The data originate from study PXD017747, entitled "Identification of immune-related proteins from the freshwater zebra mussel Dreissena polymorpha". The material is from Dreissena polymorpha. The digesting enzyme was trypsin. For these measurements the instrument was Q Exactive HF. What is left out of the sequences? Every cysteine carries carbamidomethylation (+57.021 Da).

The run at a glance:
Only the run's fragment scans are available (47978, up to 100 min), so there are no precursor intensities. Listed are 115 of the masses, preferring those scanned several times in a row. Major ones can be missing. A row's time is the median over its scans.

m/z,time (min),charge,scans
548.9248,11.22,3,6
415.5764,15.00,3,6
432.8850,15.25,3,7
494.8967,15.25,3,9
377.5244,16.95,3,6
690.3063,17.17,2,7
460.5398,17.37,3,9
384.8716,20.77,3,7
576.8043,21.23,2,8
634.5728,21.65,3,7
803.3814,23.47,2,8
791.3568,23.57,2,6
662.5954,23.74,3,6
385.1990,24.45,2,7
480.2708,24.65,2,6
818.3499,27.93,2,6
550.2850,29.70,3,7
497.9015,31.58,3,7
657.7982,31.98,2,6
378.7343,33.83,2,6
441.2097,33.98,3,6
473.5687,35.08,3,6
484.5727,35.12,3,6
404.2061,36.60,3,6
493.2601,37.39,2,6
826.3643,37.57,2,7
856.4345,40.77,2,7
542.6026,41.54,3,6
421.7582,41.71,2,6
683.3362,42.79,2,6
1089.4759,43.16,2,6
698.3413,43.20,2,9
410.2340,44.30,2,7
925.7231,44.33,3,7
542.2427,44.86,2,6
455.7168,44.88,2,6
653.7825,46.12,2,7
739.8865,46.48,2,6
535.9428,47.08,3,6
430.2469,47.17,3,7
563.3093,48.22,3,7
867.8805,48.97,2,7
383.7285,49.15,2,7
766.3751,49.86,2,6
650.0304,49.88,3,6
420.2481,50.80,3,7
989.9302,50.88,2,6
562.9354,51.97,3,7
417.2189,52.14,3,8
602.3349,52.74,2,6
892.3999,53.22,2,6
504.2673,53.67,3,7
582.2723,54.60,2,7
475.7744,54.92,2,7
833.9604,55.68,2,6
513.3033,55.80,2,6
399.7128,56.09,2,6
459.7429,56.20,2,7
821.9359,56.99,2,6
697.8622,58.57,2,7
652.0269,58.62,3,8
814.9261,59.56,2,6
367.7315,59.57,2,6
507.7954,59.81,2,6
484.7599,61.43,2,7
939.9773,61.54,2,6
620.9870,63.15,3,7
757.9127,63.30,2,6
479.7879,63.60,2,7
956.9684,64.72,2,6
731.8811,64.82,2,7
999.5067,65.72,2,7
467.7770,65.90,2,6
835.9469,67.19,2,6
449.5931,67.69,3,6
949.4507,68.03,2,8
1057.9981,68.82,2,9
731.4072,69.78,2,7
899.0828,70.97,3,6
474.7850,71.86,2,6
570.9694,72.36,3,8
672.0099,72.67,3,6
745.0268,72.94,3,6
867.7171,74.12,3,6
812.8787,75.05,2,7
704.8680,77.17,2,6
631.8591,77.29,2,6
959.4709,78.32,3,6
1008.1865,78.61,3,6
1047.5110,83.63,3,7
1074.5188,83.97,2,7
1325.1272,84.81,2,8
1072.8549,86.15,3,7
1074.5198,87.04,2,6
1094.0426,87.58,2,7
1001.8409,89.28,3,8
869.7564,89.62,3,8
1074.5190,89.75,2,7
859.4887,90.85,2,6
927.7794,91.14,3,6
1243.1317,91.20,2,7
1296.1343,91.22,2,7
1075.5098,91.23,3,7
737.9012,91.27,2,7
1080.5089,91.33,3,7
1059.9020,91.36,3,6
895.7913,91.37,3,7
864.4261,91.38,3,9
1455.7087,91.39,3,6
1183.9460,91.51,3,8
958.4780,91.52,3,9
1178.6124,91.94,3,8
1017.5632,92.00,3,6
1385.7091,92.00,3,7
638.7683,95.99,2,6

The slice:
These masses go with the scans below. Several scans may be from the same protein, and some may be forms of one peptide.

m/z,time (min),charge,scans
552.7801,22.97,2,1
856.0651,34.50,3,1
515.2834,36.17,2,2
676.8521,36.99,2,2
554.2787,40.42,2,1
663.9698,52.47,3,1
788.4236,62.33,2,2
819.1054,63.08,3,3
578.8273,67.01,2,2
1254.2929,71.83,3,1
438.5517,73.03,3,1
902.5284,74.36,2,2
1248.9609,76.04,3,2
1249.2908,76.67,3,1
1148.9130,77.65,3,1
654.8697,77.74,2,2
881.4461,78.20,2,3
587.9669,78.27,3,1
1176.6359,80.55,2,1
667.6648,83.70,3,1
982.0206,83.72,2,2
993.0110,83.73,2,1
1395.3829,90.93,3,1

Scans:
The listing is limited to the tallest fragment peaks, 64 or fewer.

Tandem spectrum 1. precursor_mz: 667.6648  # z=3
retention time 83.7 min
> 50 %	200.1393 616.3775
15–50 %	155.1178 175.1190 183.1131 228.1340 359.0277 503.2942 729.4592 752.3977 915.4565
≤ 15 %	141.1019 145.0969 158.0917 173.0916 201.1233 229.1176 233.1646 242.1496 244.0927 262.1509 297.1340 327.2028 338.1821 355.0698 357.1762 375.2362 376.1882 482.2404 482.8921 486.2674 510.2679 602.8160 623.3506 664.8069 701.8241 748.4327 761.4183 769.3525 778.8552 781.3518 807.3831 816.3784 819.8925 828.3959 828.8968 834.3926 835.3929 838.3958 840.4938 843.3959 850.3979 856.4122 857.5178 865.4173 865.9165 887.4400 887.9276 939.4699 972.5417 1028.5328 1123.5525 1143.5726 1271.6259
Suggested sequence: NIVLDLTAPSGITWGSYR with a calcium ion in place of two protons (+37.947 Da); the site is not settled (confidence 0.90)
Source protein: Uncharacterized protein (DPMN_108715, A0A9D4K9F4)
Interpreted peaks: y1+ = 175.12 | y2+ = 338.18 | y4+ = 482.24 | y8+ = 939.47 | y10+ = 1123.55 | y14++ = 781.35 | b2+ = 228.13 | b3+ = 327.20 | y1-NH3+ = 158.09 | y7-NH3+ = 865.42 | y15-H2O++ = 828.90 | a2+ = 200.14 | internal TAPS = 357.18

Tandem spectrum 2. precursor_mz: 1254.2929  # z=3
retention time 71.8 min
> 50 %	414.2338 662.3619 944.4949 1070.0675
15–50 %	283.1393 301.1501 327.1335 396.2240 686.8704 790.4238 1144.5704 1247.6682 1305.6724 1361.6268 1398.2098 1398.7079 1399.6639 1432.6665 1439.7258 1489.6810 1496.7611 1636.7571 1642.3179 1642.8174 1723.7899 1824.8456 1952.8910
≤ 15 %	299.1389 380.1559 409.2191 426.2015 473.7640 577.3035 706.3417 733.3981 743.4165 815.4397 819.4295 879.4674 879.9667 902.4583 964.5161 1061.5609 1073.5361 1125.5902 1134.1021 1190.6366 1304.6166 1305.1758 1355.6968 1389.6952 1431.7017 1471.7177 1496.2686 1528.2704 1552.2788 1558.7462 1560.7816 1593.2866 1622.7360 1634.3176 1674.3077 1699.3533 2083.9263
Suggested sequence: GDKIYELM(+15.99)GEDNLQPNGIQGSLPLSERPALGNYR (confidence 0.99)
Source protein: Uncharacterized protein (DPMN_108715, A0A9D4K9F4)
Interpreted peaks: y7+ = 790.42 | y8++ = 473.76 | y12++ = 686.87 | y13++ = 743.42 | y15++ = 815.44 | y16++ = 879.47 | y18++ = 964.52 | y20++ = 1070.07 | y21++ = 1134.10 | y22++ = 1190.64 | y23++ = 1247.67 | y24++ = 1305.18 | y26++ = 1398.21 | y27++ = 1471.72 | y28++ = 1528.27 | y30++ = 1674.31 | b3+ = 301.15 | b4+ = 414.23 | b5+ = 577.30 | b6+ = 706.34 | b7+ = 819.43 | b14+ = 1622.74 | y10-H2O+ = 1144.57 | y12-NH3+ = 1355.70 | y20-NH3++ = 1061.56 | y21-NH3++ = 1125.59 | y26-NH3++ = 1389.70 | y27-CH4SO++ = 1439.73 | y28-CH4SO++ = 1496.27 | y30-CH4SO++ = 1642.32 | b3-H2O+ = 283.14 | b4-H2O+ = 396.22 | b8-CH4SO+ = 902.46 | b14-CH4SO+ = 1558.75 | b26-NH3++ = 1399.66 | y16++ M+1 = 879.97 | y24++ M+1 = 1305.67 | y26++ M+1 = 1398.71 | y28-CH4SO++ M+1 = 1496.76 | y30-CH4SO++ M+1 = 1642.82
Apparently also in the isolation window: YYVMGATSFGAGCAEPNAPGVYAR, charge 2, m/z 1255.07; its peaks: b2+ = 327.13 | y3+ = 409.22 | b3+ = 426.20 | y6+ = 662.36 | y7+ = 733.40 | y9+ = 944.49 | y10+ = 1073.54 | y13+ = 1361.63 | y14+ = 1432.67 | y15+ = 1489.68 | y16+ = 1636.76 | y17+ = 1723.79 | y18+ = 1824.85 | y20+ = 1952.89 | y21+ = 2083.93

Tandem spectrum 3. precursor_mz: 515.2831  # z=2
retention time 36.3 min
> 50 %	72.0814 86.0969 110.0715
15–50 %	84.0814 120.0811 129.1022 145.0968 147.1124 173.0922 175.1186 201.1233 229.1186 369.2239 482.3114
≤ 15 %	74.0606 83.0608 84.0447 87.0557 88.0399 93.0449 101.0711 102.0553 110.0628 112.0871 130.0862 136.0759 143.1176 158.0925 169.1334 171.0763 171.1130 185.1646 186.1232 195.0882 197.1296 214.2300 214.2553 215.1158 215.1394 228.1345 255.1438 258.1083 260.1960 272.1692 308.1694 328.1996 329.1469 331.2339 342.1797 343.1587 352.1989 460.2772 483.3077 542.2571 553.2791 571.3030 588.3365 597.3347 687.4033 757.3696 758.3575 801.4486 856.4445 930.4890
Suggested sequence: VENVQEALK (confidence 0.99)
Source protein: C1q domain-containing protein (DPMN_133673, A0A9D4JB81)
Interpreted peaks: y1+ = 147.11 | y2+ = 260.20 | y3+ = 331.23 | y4+ = 460.28 | y5+ = 588.34 | y6+ = 687.40 | y7+ = 801.45 | y8+ = 930.49 | b2+ = 229.12 | b3+ = 343.16 | y1-H2O+ = 129.10 | y1-NH3+ = 130.09 | y5-NH3+ = 571.30 | a2+ = 201.12 | internal QEA = 329.15 | internal NVQ = 342.18 | immonium V = 72.08 | immonium E-H2O = 84.04 | immonium K-NH3 = 84.08 | immonium L/I = 86.10 | immonium N = 87.06 | immonium Q = 101.07 | immonium E = 102.06

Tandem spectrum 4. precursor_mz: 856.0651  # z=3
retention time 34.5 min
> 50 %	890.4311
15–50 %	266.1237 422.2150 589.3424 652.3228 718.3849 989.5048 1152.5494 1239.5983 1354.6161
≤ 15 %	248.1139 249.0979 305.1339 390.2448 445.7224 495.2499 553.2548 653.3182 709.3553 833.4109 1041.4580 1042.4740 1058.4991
Suggested sequence: HQGVMVGMGLKDCYVGDEAQSKR picked at isotope +1 (confidence 0.90)
Interpreted peaks: y3+ = 390.24 | y5+ = 589.34 | y6+ = 718.38 | y7+ = 833.41 | y8+ = 890.43 | y8++ = 445.72 | y9+ = 989.50 | y9++ = 495.25 | y10+ = 1152.55 | b2+ = 266.12 | b4+ = 422.22 | b5+ = 553.25 | b6+ = 652.32 | b2-H2O+ = 248.11 | b2-NH3+ = 249.10 | b3-H2O+ = 305.13

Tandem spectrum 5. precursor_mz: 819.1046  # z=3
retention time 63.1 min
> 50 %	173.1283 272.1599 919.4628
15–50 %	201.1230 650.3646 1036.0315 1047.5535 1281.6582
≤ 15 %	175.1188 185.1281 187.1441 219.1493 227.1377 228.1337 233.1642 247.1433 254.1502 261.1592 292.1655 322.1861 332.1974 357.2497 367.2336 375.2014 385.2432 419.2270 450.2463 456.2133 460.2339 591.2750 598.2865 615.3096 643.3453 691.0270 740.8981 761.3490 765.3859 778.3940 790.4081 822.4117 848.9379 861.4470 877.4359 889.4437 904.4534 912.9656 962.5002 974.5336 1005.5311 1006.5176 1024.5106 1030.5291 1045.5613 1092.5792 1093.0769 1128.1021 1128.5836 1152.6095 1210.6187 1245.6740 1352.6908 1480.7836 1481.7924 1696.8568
Suggested sequence: SIAIFVQTDKAAYKPGDTVQFR (confidence 0.99)
Source protein: Uncharacterized protein (DPMN_108715, A0A9D4K9F4)
Interpreted peaks: y1+ = 175.12 | y2+ = 322.19 | y3+ = 450.25 | y5+ = 650.36 | y6+ = 765.39 | y7+ = 822.41 | y8+ = 919.46 | y8++ = 460.23 | y9+ = 1047.55 | y10+ = 1210.62 | y11+ = 1281.66 | y12+ = 1352.69 | y13+ = 1480.78 | y13++ = 740.90 | y15+ = 1696.86 | y15++ = 848.94 | y16++ = 912.97 | y17++ = 962.50 | y18++ = 1036.03 | y19++ = 1092.58 | y20++ = 1128.10 | b2+ = 201.12 | b3+ = 272.16 | b4+ = 385.24 | b12+ = 1245.67 | y9-NH3+ = 1030.53 | y16-NH3++ = 904.45 | b3-H2O+ = 254.15 | b4-H2O+ = 367.23 | a2+ = 173.13 | a4+ = 357.25 | internal IA = 185.13 | internal FV-CO = 219.15 | internal VQ = 228.13 | internal IF-CO = 233.16 | internal FV = 247.14 | internal IF = 261.16 | internal YK = 292.17 | internal AIF = 332.20 | internal FVQ = 375.20 | internal PGDTVQ = 598.29 | y19++ M+1 = 1093.08 | y13+ M+1 = 1481.79

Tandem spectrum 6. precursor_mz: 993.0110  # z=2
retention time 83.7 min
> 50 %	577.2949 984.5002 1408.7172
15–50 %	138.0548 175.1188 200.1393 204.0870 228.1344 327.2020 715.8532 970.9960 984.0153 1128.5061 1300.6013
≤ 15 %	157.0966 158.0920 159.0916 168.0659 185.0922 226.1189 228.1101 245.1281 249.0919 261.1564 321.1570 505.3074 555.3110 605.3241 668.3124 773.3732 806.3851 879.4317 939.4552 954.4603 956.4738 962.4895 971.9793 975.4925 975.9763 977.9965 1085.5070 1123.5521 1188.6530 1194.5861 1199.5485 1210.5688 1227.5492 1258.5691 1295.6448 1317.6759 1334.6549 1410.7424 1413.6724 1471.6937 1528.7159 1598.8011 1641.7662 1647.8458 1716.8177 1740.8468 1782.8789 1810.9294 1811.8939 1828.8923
Against scan 1, the neutral mass is about 15.97 Da lighter. The peaks in common include that scan's b2+, b3+, y1+, y8+ and y10+. Moved by the same mass, divided by the ion's charge: scan 1's y14++ to 773.37.
Suggested sequence: NIVLDLTAPSGITWGSYR, carrying a sodium ion in place of a proton (+21.982 Da) at an undetermined site (confidence 0.90)
Source protein: Uncharacterized protein (DPMN_108715, A0A9D4K9F4)
Interpreted peaks: y1+ = 175.12 | y5+ = 668.31 | y8+ = 939.46 | y10+ = 1123.55 | y11+ = 1194.59 | y12+ = 1295.64 | y13+ = 1408.72 | y14++ = 773.37 | y16++ = 879.43 | b2+ = 228.13 | b3+ = 327.20 | b5+ = 577.29 | b16+ = 1647.85 | y1-NH3+ = 158.09 | y2-NH3+ = 321.16 | y14-NH3+ = 1528.72 | y15-NH3+ = 1641.77 | y16-NH3+ = 1740.85 | a2+ = 200.14 | parent-H2O++ = 984.02 | parent-NH3++ = 984.50 | internal PS-CO = 157.10 | internal PS = 185.09 | immonium W = 159.09

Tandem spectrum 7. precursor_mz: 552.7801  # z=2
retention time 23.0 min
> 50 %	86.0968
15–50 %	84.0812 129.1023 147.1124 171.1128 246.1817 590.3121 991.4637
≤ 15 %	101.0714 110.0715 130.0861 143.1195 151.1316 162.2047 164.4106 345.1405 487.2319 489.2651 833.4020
Suggested sequence: LGTDQTQDVK (confidence 0.99)
Source protein: Prolyl endopeptidase (DPMN_021458, A0A9D4S9Z4)
Interpreted peaks: y1+ = 147.11 | y2+ = 246.18 | y4+ = 489.27 | y5+ = 590.31 | y7+ = 833.40 | y9+ = 991.46 | b2+ = 171.11 | y1-H2O+ = 129.10 | y1-NH3+ = 130.09 | y9-H2O++ = 487.23 | a2+ = 143.12 | internal TDQ = 345.14 | immonium K-NH3 = 84.08 | immonium L/I = 86.10 | immonium Q = 101.07

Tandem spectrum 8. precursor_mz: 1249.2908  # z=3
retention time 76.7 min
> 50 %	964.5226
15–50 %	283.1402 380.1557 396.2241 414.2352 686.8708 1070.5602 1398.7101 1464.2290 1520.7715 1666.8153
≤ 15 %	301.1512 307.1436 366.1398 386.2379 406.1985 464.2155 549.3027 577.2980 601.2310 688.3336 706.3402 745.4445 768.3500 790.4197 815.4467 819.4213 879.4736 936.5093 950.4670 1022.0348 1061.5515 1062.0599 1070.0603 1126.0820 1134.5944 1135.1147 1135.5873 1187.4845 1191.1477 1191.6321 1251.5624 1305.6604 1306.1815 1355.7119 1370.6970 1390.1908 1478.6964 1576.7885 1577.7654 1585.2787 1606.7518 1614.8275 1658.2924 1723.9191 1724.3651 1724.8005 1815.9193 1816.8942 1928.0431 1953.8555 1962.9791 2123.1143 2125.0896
Compared with scan 2, this peptide measures about 15.01 Da lighter. The peaks in common include scan 2's b5+, b6+, b7+, y7+, y12++, y15++, y16++ and y18++. Moved by the same mass, divided by the ion's charge: that scan's y27++ to 1464.23, y28++ to 1520.77, y30++ to 1666.82.
Suggested sequence: GDKIYELMGEDNLQPN(+0.98)GIQGSLPLSERPALGNYR (confidence 0.99)
Source protein: Uncharacterized protein (DPMN_108715, A0A9D4K9F4)
Interpreted peaks: y7+ = 790.42 | y12++ = 686.87 | y15++ = 815.45 | y16++ = 879.47 | y18+ = 1928.04 | y18++ = 964.52 | y19++ = 1022.03 | y20++ = 1070.56 | y21++ = 1134.59 | y22++ = 1191.15 | y24++ = 1305.66 | y26++ = 1398.71 | y27++ = 1464.23 | y28++ = 1520.77 | y29++ = 1585.28 | y30++ = 1666.82 | b3+ = 301.15 | b4+ = 414.24 | b5+ = 577.30 | b6+ = 706.34 | b7+ = 819.42 | b8+ = 950.47 | b11+ = 1251.56 | b13+ = 1478.70 | b14+ = 1606.75 | y12-NH3+ = 1355.71 | y20-NH3+ = 2123.11 | y20-H2O++ = 1061.55 | y20-NH3++ = 1062.06 | y21-NH3++ = 1126.08 | y26-NH3++ = 1390.19 | y29-NH3++ = 1576.79 | y30-NH3++ = 1658.29 | b3-H2O+ = 283.14 | b4-H2O+ = 396.22 | b6-H2O+ = 688.33 | a4+ = 386.24 | a5+ = 549.30 | internal IYE = 406.20

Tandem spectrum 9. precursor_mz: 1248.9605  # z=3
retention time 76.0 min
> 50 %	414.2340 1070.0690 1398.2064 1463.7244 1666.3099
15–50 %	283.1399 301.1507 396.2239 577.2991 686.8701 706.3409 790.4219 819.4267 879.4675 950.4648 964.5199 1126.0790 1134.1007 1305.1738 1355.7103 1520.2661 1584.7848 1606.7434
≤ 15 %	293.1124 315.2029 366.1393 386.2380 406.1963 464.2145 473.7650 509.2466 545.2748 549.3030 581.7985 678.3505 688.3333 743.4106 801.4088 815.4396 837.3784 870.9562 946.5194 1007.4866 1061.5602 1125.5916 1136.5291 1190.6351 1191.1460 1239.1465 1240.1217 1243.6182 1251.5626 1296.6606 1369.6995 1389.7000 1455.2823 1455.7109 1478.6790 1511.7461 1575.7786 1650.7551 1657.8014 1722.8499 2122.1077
Against scan 8, the neutral mass is about 0.99 Da lighter. The peaks in common include scan 8's b11+, b13+, b14+, y7+, y12++, y15++, y16++ and y18++. Moved by the same mass, divided by the ion's charge: scan 8's y20++ to 1070.07, y21++ to 1134.10, y22++ to 1190.64, y24++ to 1305.17, y26++ to 1398.21.
Suggested sequence: GDKIYELMGEDNLQPNGIQGSLPLSERPALGNYR (confidence 0.99)
Source protein: Uncharacterized protein (DPMN_108715, A0A9D4K9F4)
Interpreted peaks: y4+ = 509.25 | y7+ = 790.42 | y8+ = 946.52 | y8++ = 473.77 | y10++ = 581.80 | y12++ = 686.87 | y13++ = 743.41 | y15++ = 815.44 | y16++ = 879.47 | y18++ = 964.52 | y20++ = 1070.07 | y21++ = 1134.10 | y22++ = 1190.64 | y24++ = 1305.17 | y25++ = 1369.70 | y26++ = 1398.21 | y27++ = 1463.72 | y28++ = 1520.27 | y29++ = 1584.78 | y30++ = 1666.31 | y31++ = 1722.85 | b3+ = 301.15 | b4+ = 414.23 | b5+ = 577.30 | b6+ = 706.34 | b7+ = 819.43 | b8+ = 950.46 | b9+ = 1007.49 | b10+ = 1136.53 | b11+ = 1251.56 | b13+ = 1478.68 | b14+ = 1606.74 | y12-NH3+ = 1355.71 | y12-NH3++ = 678.35 | y16-NH3++ = 870.96 | y20-NH3+ = 2122.11 | y20-NH3++ = 1061.56 | y21-NH3++ = 1125.59 | y23-NH3++ = 1239.15 | y24-NH3++ = 1296.66 | y26-NH3++ = 1389.70 | y28-NH3++ = 1511.75 | y29-H2O++ = 1575.78 | y30-NH3++ = 1657.80 | b3-H2O+ = 283.14 | b4-H2O+ = 396.22 | b6-H2O+ = 688.33 | b7-H2O+ = 801.41 | a4+ = 386.24 | a5+ = 549.30 | internal YE = 293.11 | internal IYE = 406.20 | y22++ M+1 = 1191.15

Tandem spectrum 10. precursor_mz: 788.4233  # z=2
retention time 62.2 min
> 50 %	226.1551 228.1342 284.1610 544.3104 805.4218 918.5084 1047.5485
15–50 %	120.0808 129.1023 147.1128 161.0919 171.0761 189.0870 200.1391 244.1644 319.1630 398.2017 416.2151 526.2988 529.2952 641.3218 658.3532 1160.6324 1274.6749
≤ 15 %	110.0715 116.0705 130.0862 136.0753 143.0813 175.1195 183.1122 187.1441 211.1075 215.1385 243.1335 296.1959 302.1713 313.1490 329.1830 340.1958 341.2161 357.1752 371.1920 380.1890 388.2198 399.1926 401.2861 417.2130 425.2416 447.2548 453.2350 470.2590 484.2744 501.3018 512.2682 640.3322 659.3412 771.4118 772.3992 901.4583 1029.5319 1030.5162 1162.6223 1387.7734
Suggested sequence: STLNIEIFNPKGDK (confidence 0.99)
Source protein: Uncharacterized protein (DPMN_108715, A0A9D4K9F4)
Interpreted peaks: y1+ = 147.11 | y3+ = 319.16 | y4+ = 447.25 | y5+ = 544.31 | y7+ = 805.42 | y9+ = 1047.55 | y10+ = 1160.63 | y11+ = 1274.67 | y12+ = 1387.77 | b2+ = 189.09 | b3+ = 302.17 | b4+ = 416.22 | b5+ = 529.30 | y1-H2O+ = 129.10 | y1-NH3+ = 130.09 | y5-H2O+ = 526.30 | y9-H2O+ = 1029.53 | y9-NH3+ = 1030.52 | b2-H2O+ = 171.08 | b3-H2O+ = 284.16 | b4-H2O+ = 398.20 | b4-NH3+ = 399.19 | b5-NH3+ = 512.27 | b6-H2O+ = 640.33 | b6-NH3+ = 641.32 | b8-NH3+ = 901.46 | a2+ = 161.09 | a4+ = 388.22 | a5+ = 501.30 | internal TL-CO = 187.14 | internal LN-CO = 200.14 | internal TL = 215.14 | internal PK = 226.16 | internal LN = 228.13 | internal IE = 243.13 | internal TLN = 329.18 | internal NPK = 340.20 | internal LNI = 341.22 | internal NIE = 357.18 | internal LNIE = 470.26 | immonium F = 120.08

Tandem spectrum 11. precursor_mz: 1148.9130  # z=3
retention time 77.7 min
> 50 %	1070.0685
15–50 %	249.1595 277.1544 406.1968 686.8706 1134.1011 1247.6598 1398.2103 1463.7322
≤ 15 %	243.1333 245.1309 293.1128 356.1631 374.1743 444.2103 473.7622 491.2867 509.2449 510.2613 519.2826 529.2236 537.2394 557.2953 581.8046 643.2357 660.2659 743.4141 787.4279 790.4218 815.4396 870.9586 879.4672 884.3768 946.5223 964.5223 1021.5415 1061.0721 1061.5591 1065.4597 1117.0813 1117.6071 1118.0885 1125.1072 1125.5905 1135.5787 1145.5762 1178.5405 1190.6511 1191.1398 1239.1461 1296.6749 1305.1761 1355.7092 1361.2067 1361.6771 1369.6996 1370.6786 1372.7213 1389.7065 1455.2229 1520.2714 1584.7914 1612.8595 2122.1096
Against scan 9, this peptide measures about 300.14 Da lighter. Recurring here: that scan's y21++, y22++, y24++, y25++, y26++, y27++, y28++ and y29++. Shifted by that mass: scan 9's b5+ to 277.15 (b2+ here), b6+ to 406.20 (b3+ here), b7+ to 519.28 (b4+ here), b13+ to 1178.54 (b10+ here).
Suggested sequence: IYELMGEDNLQPNGIQGSLPLSERPALGNYR (confidence 0.99)
Source protein: Uncharacterized protein (DPMN_108715, A0A9D4K9F4)
Interpreted peaks: y4+ = 509.24 | y7+ = 790.42 | y8+ = 946.52 | y8++ = 473.76 | y10++ = 581.80 | y12+ = 1372.72 | y12++ = 686.87 | y13++ = 743.41 | y15++ = 815.44 | y16++ = 879.47 | y18++ = 964.52 | y19++ = 1021.54 | y20++ = 1070.07 | y21++ = 1134.10 | y22++ = 1190.65 | y23++ = 1247.66 | y24++ = 1305.18 | y25++ = 1369.70 | y26++ = 1398.21 | y27++ = 1463.73 | y28++ = 1520.27 | y29++ = 1584.79 | b2+ = 277.15 | b3+ = 406.20 | b4+ = 519.28 | b9+ = 1065.46 | b10+ = 1178.54 | y10-NH3+ = 1145.58 | y12-NH3+ = 1355.71 | y15-NH3+ = 1612.86 | y16-NH3++ = 870.96 | y20-NH3+ = 2122.11 | y20-H2O++ = 1061.07 | y20-NH3++ = 1061.56 | y21-NH3++ = 1125.59 | y23-NH3++ = 1239.15 | y24-NH3++ = 1296.67 | y26-NH3++ = 1389.71 | y27-NH3++ = 1455.22 | a2+ = 249.16 | a4+ = 491.29 | internal EL = 243.13 | internal LM = 245.13 | internal YE = 293.11 | internal ELM-H2O = 356.16 | internal ELM = 374.17 | internal YELM = 537.24

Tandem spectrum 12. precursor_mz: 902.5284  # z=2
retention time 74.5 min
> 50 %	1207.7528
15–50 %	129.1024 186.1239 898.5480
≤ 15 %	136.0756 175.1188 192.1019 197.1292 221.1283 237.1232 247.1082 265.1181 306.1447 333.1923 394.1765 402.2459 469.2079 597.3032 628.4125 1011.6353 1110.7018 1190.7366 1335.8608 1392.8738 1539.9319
Suggested sequence: YTFGKPVIGNVLLQVR (confidence 0.99)
Source protein: Uncharacterized protein (DPMN_108715, A0A9D4K9F4)
Interpreted peaks: y1+ = 175.12 | y3+ = 402.25 | y5+ = 628.41 | y8+ = 898.55 | y9+ = 1011.64 | y10+ = 1110.70 | y11+ = 1207.75 | y13+ = 1392.87 | y14+ = 1539.93 | b2+ = 265.12 | b4+ = 469.21 | b5+ = 597.30 | y11-NH3+ = 1190.74 | b2-H2O+ = 247.11 | b3-H2O+ = 394.18 | a2+ = 237.12 | internal GK = 186.12 | internal PV = 197.13 | internal TFG = 306.14 | internal FGK = 333.19 | immonium Y = 136.08

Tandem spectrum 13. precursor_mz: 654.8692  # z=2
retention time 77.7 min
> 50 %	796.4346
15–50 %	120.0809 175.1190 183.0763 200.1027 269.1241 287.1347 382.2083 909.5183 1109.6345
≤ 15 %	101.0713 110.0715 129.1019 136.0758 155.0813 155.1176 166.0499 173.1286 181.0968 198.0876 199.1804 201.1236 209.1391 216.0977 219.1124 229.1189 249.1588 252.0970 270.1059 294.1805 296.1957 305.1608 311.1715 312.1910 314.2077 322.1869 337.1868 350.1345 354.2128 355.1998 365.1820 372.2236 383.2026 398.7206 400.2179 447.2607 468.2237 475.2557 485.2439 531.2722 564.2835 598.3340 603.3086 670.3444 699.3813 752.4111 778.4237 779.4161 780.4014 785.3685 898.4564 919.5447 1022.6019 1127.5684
Suggested sequence: AQSIIPTIYFR (confidence 0.99)
Source protein: C1q domain-containing protein (DPMN_133673, A0A9D4JB81)
Interpreted peaks: y1+ = 175.12 | y2+ = 322.19 | y4+ = 598.33 | y5+ = 699.38 | y6+ = 796.43 | y6++ = 398.72 | y7+ = 909.52 | y8+ = 1022.60 | y9+ = 1109.63 | b2+ = 200.10 | b3+ = 287.13 | b4+ = 400.22 | y2-NH3+ = 305.16 | y3-NH3+ = 468.22 | y6-H2O+ = 778.42 | b2-NH3+ = 183.08 | b3-H2O+ = 269.12 | b3-NH3+ = 270.11 | b4-H2O+ = 382.21 | a4+ = 372.22 | internal SI-CO = 173.13 | internal QS-H2O = 198.09 | internal SI = 201.12 | internal QS = 216.10 | internal IPT-H2O = 294.18 | internal SII-H2O = 296.20 | internal IPT = 312.19 | internal SII = 314.21 | internal PTIY = 475.26 | immonium Q = 101.07 | immonium F = 120.08 | immonium Y = 136.08

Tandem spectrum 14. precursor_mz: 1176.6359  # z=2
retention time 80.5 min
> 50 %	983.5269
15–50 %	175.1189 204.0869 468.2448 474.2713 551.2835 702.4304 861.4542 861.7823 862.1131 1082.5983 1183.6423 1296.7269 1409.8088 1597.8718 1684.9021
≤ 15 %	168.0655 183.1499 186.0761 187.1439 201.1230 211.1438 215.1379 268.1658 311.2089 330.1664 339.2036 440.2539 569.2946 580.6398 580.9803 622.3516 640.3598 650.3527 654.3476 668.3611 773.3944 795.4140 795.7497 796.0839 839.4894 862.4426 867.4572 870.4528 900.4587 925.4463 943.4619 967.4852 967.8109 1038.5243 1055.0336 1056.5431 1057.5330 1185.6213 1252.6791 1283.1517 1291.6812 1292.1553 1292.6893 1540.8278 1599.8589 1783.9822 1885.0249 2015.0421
Suggested sequence: PLGAETVSGMILTVPGANAVPTTR (confidence 0.99)
Source protein: Uncharacterized protein (DPMN_108715, A0A9D4K9F4)
Interpreted peaks: y1+ = 175.12 | y4+ = 474.27 | y10+ = 983.53 | y11+ = 1082.60 | y12+ = 1183.64 | y13+ = 1296.73 | y14+ = 1409.81 | y16+ = 1597.87 | y17+ = 1684.90 | y18+ = 1783.98 | y19+ = 1885.02 | b2+ = 211.14 | b3+ = 268.17 | b4+ = 339.20 | b5+ = 468.24 | b6+ = 569.29 | b7+ = 668.36 | b10+ = 943.46 | b11+ = 1056.54 | y13-NH3++ = 640.36 | b6-H2O+ = 551.28 | b7-H2O+ = 650.35 | b10-H2O+ = 925.45 | b11-H2O+ = 1038.52 | a2+ = 183.15 | a4+ = 311.21 | a5+ = 440.25 | internal LT-CO = 187.14 | internal TV = 201.12 | internal LT = 215.14 | internal ETV = 330.17

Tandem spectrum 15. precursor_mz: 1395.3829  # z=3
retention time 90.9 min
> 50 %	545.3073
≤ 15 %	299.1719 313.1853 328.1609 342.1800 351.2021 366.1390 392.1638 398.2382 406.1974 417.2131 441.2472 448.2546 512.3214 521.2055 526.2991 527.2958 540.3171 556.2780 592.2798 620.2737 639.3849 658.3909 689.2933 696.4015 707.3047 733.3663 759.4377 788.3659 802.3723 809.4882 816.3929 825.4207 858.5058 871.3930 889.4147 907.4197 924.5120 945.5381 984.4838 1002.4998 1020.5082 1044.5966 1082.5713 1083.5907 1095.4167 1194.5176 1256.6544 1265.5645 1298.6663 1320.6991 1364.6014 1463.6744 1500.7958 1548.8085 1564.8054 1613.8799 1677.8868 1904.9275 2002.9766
Suggested sequence: IQAQVVGLDSASESQNFEVLEYVLPM(+15.99)FEVSVTIPPFGK (confidence 0.99)
Source protein: Uncharacterized protein (DPMN_108715, A0A9D4K9F4)
Interpreted peaks: y3+ = 351.20 | y4+ = 448.25 | y5+ = 545.31 | y6+ = 658.39 | y7+ = 759.44 | y8+ = 858.51 | y9+ = 945.54 | y10+ = 1044.60 | y14+ = 1564.81 | y15+ = 1677.89 | b3+ = 313.19 | b4+ = 441.25 | b5+ = 540.32 | b6+ = 639.38 | b7+ = 696.40 | b8+ = 809.49 | b9+ = 924.51 | b11+ = 1082.57 | b13+ = 1298.67 | b19+ = 2002.98 | y15-CH4SO+ = 1613.88 | a5+ = 512.32 | internal AQV = 299.17 | internal QAQ = 328.16 | internal PPF = 342.18 | internal PM(+15.99)F = 392.16 | internal AQVV = 398.24 | internal LEY = 406.20 | internal PM(+15.99)FE = 521.21 | internal PM(+15.99)FEV = 620.27 | internal PM(+15.99)FEVS = 707.30

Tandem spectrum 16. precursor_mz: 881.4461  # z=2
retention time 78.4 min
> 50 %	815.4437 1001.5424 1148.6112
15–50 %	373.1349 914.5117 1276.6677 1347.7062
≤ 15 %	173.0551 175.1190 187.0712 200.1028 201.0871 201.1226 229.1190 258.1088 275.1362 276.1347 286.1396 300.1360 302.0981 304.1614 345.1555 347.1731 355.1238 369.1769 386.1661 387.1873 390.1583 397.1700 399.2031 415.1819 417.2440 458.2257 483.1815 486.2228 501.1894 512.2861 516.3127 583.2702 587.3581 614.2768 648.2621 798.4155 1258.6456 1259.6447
Suggested sequence: IDGEAQFSVPMAVIER (confidence 0.99)
Source protein: Uncharacterized protein (DPMN_108715, A0A9D4K9F4)
Interpreted peaks: y1+ = 175.12 | y2+ = 304.16 | y3+ = 417.24 | y4+ = 516.31 | y7+ = 815.44 | y8+ = 914.51 | y9+ = 1001.54 | y10+ = 1148.61 | y11+ = 1276.67 | y12+ = 1347.71 | b2+ = 229.12 | b3+ = 286.14 | b4+ = 415.18 | b5+ = 486.22 | b6+ = 614.28 | y7-NH3+ = 798.42 | y11-NH3+ = 1259.64 | b4-H2O+ = 397.17 | a2+ = 201.12 | a4+ = 387.19 | a5+ = 458.23 | internal DG = 173.06 | internal GE = 187.07 | internal AQ = 200.10 | internal EA = 201.09 | internal GEA = 258.11 | internal QF = 276.13 | internal PMA = 300.14 | internal DGE = 302.10 | internal AQF = 347.17 | internal DGEA = 373.13 | internal GEAQ = 386.17 | internal VPMA = 399.20 | internal PMAVI = 512.29

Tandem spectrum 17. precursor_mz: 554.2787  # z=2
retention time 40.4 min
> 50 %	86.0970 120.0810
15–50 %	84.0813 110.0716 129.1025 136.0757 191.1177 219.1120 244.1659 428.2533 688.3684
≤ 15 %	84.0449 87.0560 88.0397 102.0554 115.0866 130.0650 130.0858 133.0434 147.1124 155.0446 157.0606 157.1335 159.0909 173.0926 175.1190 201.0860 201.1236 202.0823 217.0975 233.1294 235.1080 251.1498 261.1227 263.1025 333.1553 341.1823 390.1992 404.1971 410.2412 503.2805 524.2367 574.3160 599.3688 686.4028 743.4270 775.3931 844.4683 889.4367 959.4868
Suggested sequence: AFNSPYPSPK (confidence 0.99)
Source protein: Beta-lactamase-related domain-containing protein (DPMN_097360, A0A9D4LB03)
Interpreted peaks: y1+ = 147.11 | y2+ = 244.17 | y4+ = 428.25 | y6+ = 688.37 | y7+ = 775.39 | y8+ = 889.44 | b2+ = 219.11 | b3+ = 333.16 | y1-H2O+ = 129.10 | y1-NH3+ = 130.09 | y4-H2O+ = 410.24 | a2+ = 191.12 | internal NS = 202.08 | internal PY-CO = 233.13 | internal PY = 261.12 | immonium K-NH3 = 84.08 | immonium N = 87.06 | immonium F = 120.08 | immonium Y = 136.08

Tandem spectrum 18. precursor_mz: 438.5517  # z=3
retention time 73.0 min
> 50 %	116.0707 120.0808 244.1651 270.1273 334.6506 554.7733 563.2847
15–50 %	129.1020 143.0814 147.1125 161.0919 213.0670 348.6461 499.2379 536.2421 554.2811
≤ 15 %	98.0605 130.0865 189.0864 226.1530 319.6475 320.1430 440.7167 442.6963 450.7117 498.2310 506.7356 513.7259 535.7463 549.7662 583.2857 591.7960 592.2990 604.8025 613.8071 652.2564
Suggested sequence: STLNIEIFNPK plus a calcium ion in place of two protons (+37.947 Da), site not determined (confidence 0.90)
Source protein: Uncharacterized protein (DPMN_108715, A0A9D4K9F4)
Interpreted peaks: y1+ = 147.11 | y2+ = 244.17 | y9++ = 563.28 | y10++ = 613.81 | b2+ = 189.09 | y1-H2O+ = 129.10 | y1-NH3+ = 130.09 | y2-H2O+ = 226.15 | y7-H2O++ = 440.72 | y8-NH3++ = 498.23 | y9-H2O++ = 554.28 | y9-NH3++ = 554.77 | y10-H2O++ = 604.80 | a2+ = 161.09 | immonium F = 120.08

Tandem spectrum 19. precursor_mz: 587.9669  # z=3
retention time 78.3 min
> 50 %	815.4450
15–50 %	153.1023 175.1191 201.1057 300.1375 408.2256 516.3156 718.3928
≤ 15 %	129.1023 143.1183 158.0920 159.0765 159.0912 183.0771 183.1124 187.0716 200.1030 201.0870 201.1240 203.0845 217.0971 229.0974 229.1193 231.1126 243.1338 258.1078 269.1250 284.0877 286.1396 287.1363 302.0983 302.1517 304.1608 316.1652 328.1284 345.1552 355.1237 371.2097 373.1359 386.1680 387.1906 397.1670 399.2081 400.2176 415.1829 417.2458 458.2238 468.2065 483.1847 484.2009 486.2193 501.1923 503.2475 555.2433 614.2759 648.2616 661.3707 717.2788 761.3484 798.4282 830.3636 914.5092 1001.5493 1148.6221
The same neutral mass as scan 16, in a different charge state and at about the same time. The peaks in common include that scan's y1+, y2+, y3+, y4+, y7+, y8+, y9+ and y10+.
Suggested sequence: IDGEAQFSVPMAVIER (confidence 0.99)
Source protein: Uncharacterized protein (DPMN_108715, A0A9D4K9F4)
Interpreted peaks: y1+ = 175.12 | y2+ = 304.16 | y3+ = 417.25 | y4+ = 516.32 | y6+ = 718.39 | y7+ = 815.45 | y7++ = 408.23 | y8+ = 914.51 | y9+ = 1001.55 | y10+ = 1148.62 | b2+ = 229.12 | b3+ = 286.14 | b4+ = 415.18 | b5+ = 486.22 | b6+ = 614.28 | b7+ = 761.35 | y1-NH3+ = 158.09 | y2-NH3+ = 287.14 | y3-NH3+ = 400.22 | b4-H2O+ = 397.17 | b5-H2O+ = 468.21 | b8-H2O+ = 830.36 | a2+ = 201.12 | a4+ = 387.19 | a5+ = 458.22 | internal GE-CO = 159.08 | internal EA-H2O = 183.08 | internal GE = 187.07 | internal AQ = 200.10 | internal EA = 201.09 | internal MA = 203.08 | internal IE = 243.13 | internal GEA = 258.11 | internal DGE-H2O = 284.09 | internal PMA = 300.14 | internal DGE = 302.10 | internal MAV = 302.15 | internal DGEA = 373.14 | internal GEAQ = 386.17 | internal VPMA = 399.21

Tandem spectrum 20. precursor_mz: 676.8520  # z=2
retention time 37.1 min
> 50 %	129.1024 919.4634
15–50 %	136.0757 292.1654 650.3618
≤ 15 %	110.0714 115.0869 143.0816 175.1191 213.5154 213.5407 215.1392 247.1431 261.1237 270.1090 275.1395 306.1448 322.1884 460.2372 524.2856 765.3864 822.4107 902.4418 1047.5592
Compared with scan 5, this peptide measures about 1102.60 Da lighter. Shared peaks include scan 5's y1+, y2+, y5+, y6+, y7+, y8+, y8++ and y9+.
Suggested sequence: AAYKPGDTVQFR (confidence 0.99)
Source protein: Uncharacterized protein (DPMN_108715, A0A9D4K9F4)
Interpreted peaks: y1+ = 175.12 | y2+ = 322.19 | y5+ = 650.36 | y6+ = 765.39 | y7+ = 822.41 | y8+ = 919.46 | y8++ = 460.24 | y9+ = 1047.56 | y9++ = 524.29 | b2+ = 143.08 | b3+ = 306.14 | y8-NH3+ = 902.44 | a2+ = 115.09 | internal PGD = 270.11 | internal YK = 292.17 | immonium Y = 136.08

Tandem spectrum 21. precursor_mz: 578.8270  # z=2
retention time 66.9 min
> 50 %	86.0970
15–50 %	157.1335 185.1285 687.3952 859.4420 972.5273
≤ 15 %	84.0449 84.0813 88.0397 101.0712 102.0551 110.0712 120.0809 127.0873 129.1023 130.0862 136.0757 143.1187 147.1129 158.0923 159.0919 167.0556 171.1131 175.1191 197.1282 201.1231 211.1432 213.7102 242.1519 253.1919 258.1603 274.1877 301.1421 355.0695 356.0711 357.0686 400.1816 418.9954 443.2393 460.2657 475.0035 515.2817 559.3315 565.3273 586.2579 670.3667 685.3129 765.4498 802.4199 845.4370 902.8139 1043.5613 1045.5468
Suggested sequence: LAIGDQVWVR (confidence 0.99)
Source protein: C1q domain-containing protein (DPMN_133673, A0A9D4JB81)
Interpreted peaks: y1+ = 175.12 | y2+ = 274.19 | y3+ = 460.27 | y4+ = 559.33 | y5+ = 687.40 | y6+ = 802.42 | y7+ = 859.44 | y8+ = 972.53 | y9+ = 1043.56 | b2+ = 185.13 | y1-NH3+ = 158.09 | y3-NH3+ = 443.24 | y5-NH3+ = 670.37 | a2+ = 157.13 | internal IG-CO = 143.12 | internal IG = 171.11 | internal AIG = 242.15 | internal GDQV = 400.18 | immonium Q-NH3 = 84.04 | immonium L/I = 86.10 | immonium D = 88.04 | immonium Q = 101.07 | immonium W = 159.09

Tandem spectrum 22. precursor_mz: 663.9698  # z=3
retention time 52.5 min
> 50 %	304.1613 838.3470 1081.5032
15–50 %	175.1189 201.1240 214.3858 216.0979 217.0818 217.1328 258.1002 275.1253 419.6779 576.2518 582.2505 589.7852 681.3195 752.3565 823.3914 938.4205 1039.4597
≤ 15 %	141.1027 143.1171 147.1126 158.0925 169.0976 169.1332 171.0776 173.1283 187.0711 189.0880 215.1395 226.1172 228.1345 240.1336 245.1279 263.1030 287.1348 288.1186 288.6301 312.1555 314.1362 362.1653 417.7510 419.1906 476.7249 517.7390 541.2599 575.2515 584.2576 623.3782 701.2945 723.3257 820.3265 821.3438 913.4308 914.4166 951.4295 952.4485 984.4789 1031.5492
Suggested sequence: HHTAEFDITDAAVYDER (confidence 0.99)
Source protein: Transglutaminase-like domain-containing protein (DPMN_169876, A0A9D4DXB5)
Interpreted peaks: y1+ = 175.12 | y2+ = 304.16 | y3+ = 419.19 | y4+ = 582.25 | y5+ = 681.32 | y6+ = 752.36 | y7+ = 823.39 | y8+ = 938.42 | y9+ = 1039.46 | b2+ = 275.13 | b5+ = 576.25 | b5++ = 288.63 | b6+ = 723.33 | b6++ = 362.17 | b7+ = 838.35 | b7++ = 419.68 | b8+ = 951.43 | b10++ = 584.26 | y1-NH3+ = 158.09 | y2-NH3+ = 287.13 | b9-H2O++ = 517.74 | b10-H2O++ = 575.25 | internal DA = 187.07 | internal TD-CO = 189.09 | internal IT = 215.14 | internal TD = 217.08 | internal FD = 263.10 | internal TDA = 288.12

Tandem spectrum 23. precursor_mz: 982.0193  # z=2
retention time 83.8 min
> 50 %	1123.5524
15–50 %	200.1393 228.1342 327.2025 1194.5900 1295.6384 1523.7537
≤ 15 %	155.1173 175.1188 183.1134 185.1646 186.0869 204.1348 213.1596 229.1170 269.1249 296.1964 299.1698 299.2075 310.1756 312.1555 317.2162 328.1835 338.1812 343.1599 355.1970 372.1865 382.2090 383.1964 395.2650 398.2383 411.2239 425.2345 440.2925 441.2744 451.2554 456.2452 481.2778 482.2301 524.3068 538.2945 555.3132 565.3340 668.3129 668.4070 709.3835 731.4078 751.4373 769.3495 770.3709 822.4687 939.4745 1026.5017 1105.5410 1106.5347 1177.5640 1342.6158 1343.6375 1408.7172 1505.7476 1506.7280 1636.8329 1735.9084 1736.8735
Compared with scan 6, the neutral mass is about 21.98 Da lighter. The peaks in common include that scan's b3+, y1+, y5+, y8+, y10+, y11+, y12+ and y13+. Shifted by that mass: scan 6's b5+ to 555.31.
Suggested sequence: NIVLDLTAPSGITWGSYR (confidence 0.99)
Source protein: Uncharacterized protein (DPMN_108715, A0A9D4K9F4)
Interpreted peaks: y1+ = 175.12 | y2+ = 338.18 | y4+ = 482.23 | y5+ = 668.31 | y6+ = 769.35 | y8+ = 939.47 | y9+ = 1026.50 | y10+ = 1123.55 | y11+ = 1194.59 | y12+ = 1295.64 | y13+ = 1408.72 | y14+ = 1523.75 | y15+ = 1636.83 | y16+ = 1735.91 | b2+ = 228.13 | b3+ = 327.20 | b4+ = 440.29 | b5+ = 555.31 | b6+ = 668.41 | y10-H2O+ = 1105.54 | y10-NH3+ = 1106.53 | y11-NH3+ = 1177.56 | y14-H2O+ = 1505.75 | y14-NH3+ = 1506.73 | b3-NH3+ = 310.18 | b5-NH3+ = 538.29 | b7-H2O+ = 751.44 | b8-H2O+ = 822.47 | a2+ = 200.14 | a3+ = 299.21 | internal IV-CO = 185.16 | internal IV = 213.16 | internal LD = 229.12 | internal PSGI = 355.20 | internal PSGIT = 456.25

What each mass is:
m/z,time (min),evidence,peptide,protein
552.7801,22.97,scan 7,LGTDQTQDVK,Prolyl endopeptidase (A0A9D4S9Z4)
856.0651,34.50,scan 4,HQGVMVGMGLKDCYVGDEAQSKR picked at isotope +1,-
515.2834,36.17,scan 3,VENVQEALK,C1q domain-containing protein (A0A9D4JB81)
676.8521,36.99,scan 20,AAYKPGDTVQFR,Uncharacterized protein (A0A9D4K9F4)
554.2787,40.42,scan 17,AFNSPYPSPK,Beta-lactamase-related domain-containing protein (A0A9D4LB03)
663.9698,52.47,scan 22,HHTAEFDITDAAVYDER,Transglutaminase-like domain-containing protein (A0A9D4DXB5)
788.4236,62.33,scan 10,STLNIEIFNPKGDK,Uncharacterized protein (A0A9D4K9F4)
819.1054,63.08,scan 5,SIAIFVQTDKAAYKPGDTVQFR,Uncharacterized protein (A0A9D4K9F4)
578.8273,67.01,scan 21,LAIGDQVWVR,C1q domain-containing protein (A0A9D4JB81)
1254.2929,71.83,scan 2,GDKIYELM(+15.99)GEDNLQPNGIQGSLPLSERPALGNYR,Uncharacterized protein (A0A9D4K9F4)
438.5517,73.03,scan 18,"STLNIEIFNPK and a calcium ion in place of two protons (+37.947 Da), position not fixed by the fragments",Uncharacterized protein (A0A9D4K9F4)
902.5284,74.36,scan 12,YTFGKPVIGNVLLQVR,Uncharacterized protein (A0A9D4K9F4)
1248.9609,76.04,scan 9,GDKIYELMGEDNLQPNGIQGSLPLSERPALGNYR,Uncharacterized protein (A0A9D4K9F4)
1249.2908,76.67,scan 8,GDKIYELMGEDNLQPN(+0.98)GIQGSLPLSERPALGNYR,Uncharacterized protein (A0A9D4K9F4)
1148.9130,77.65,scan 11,IYELMGEDNLQPNGIQGSLPLSERPALGNYR,Uncharacterized protein (A0A9D4K9F4)
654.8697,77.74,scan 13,AQSIIPTIYFR,C1q domain-containing protein (A0A9D4JB81)
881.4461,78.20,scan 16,IDGEAQFSVPMAVIER,Uncharacterized protein (A0A9D4K9F4)
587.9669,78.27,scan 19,IDGEAQFSVPMAVIER,Uncharacterized protein (A0A9D4K9F4)
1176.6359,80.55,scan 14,PLGAETVSGMILTVPGANAVPTTR,Uncharacterized protein (A0A9D4K9F4)
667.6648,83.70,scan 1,NIVLDLTAPSGITWGSYR + a calcium ion in place of two protons (+37.947 Da) (site open),Uncharacterized protein (A0A9D4K9F4)
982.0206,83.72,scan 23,NIVLDLTAPSGITWGSYR,Uncharacterized protein (A0A9D4K9F4)
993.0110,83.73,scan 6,"NIVLDLTAPSGITWGSYR and a sodium ion in place of a proton (+21.982 Da), position not fixed by the fragments",Uncharacterized protein (A0A9D4K9F4)
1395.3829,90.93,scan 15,IQAQVVGLDSASESQNFEVLEYVLPM(+15.99)FEVSVTIPPFGK,Uncharacterized protein (A0A9D4K9F4)

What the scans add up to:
- Scans 1, 2, 5, 6, 8, 9, 10, 11, 12, 14, 15, 16, 18, 19, 20 and 23: 11 peptides of Uncharacterized protein (DPMN_108715, A0A9D4K9F4). These scans cover residues 84-107, 123-140, 163-184, 197-279, 293-308 and 327-342 of its 1146 residues.
- Scans 3, 13 and 21: 3 peptides of C1q domain-containing protein (DPMN_133673, A0A9D4JB81). These scans cover residues 149-168 and 257-266 of its 290 residues.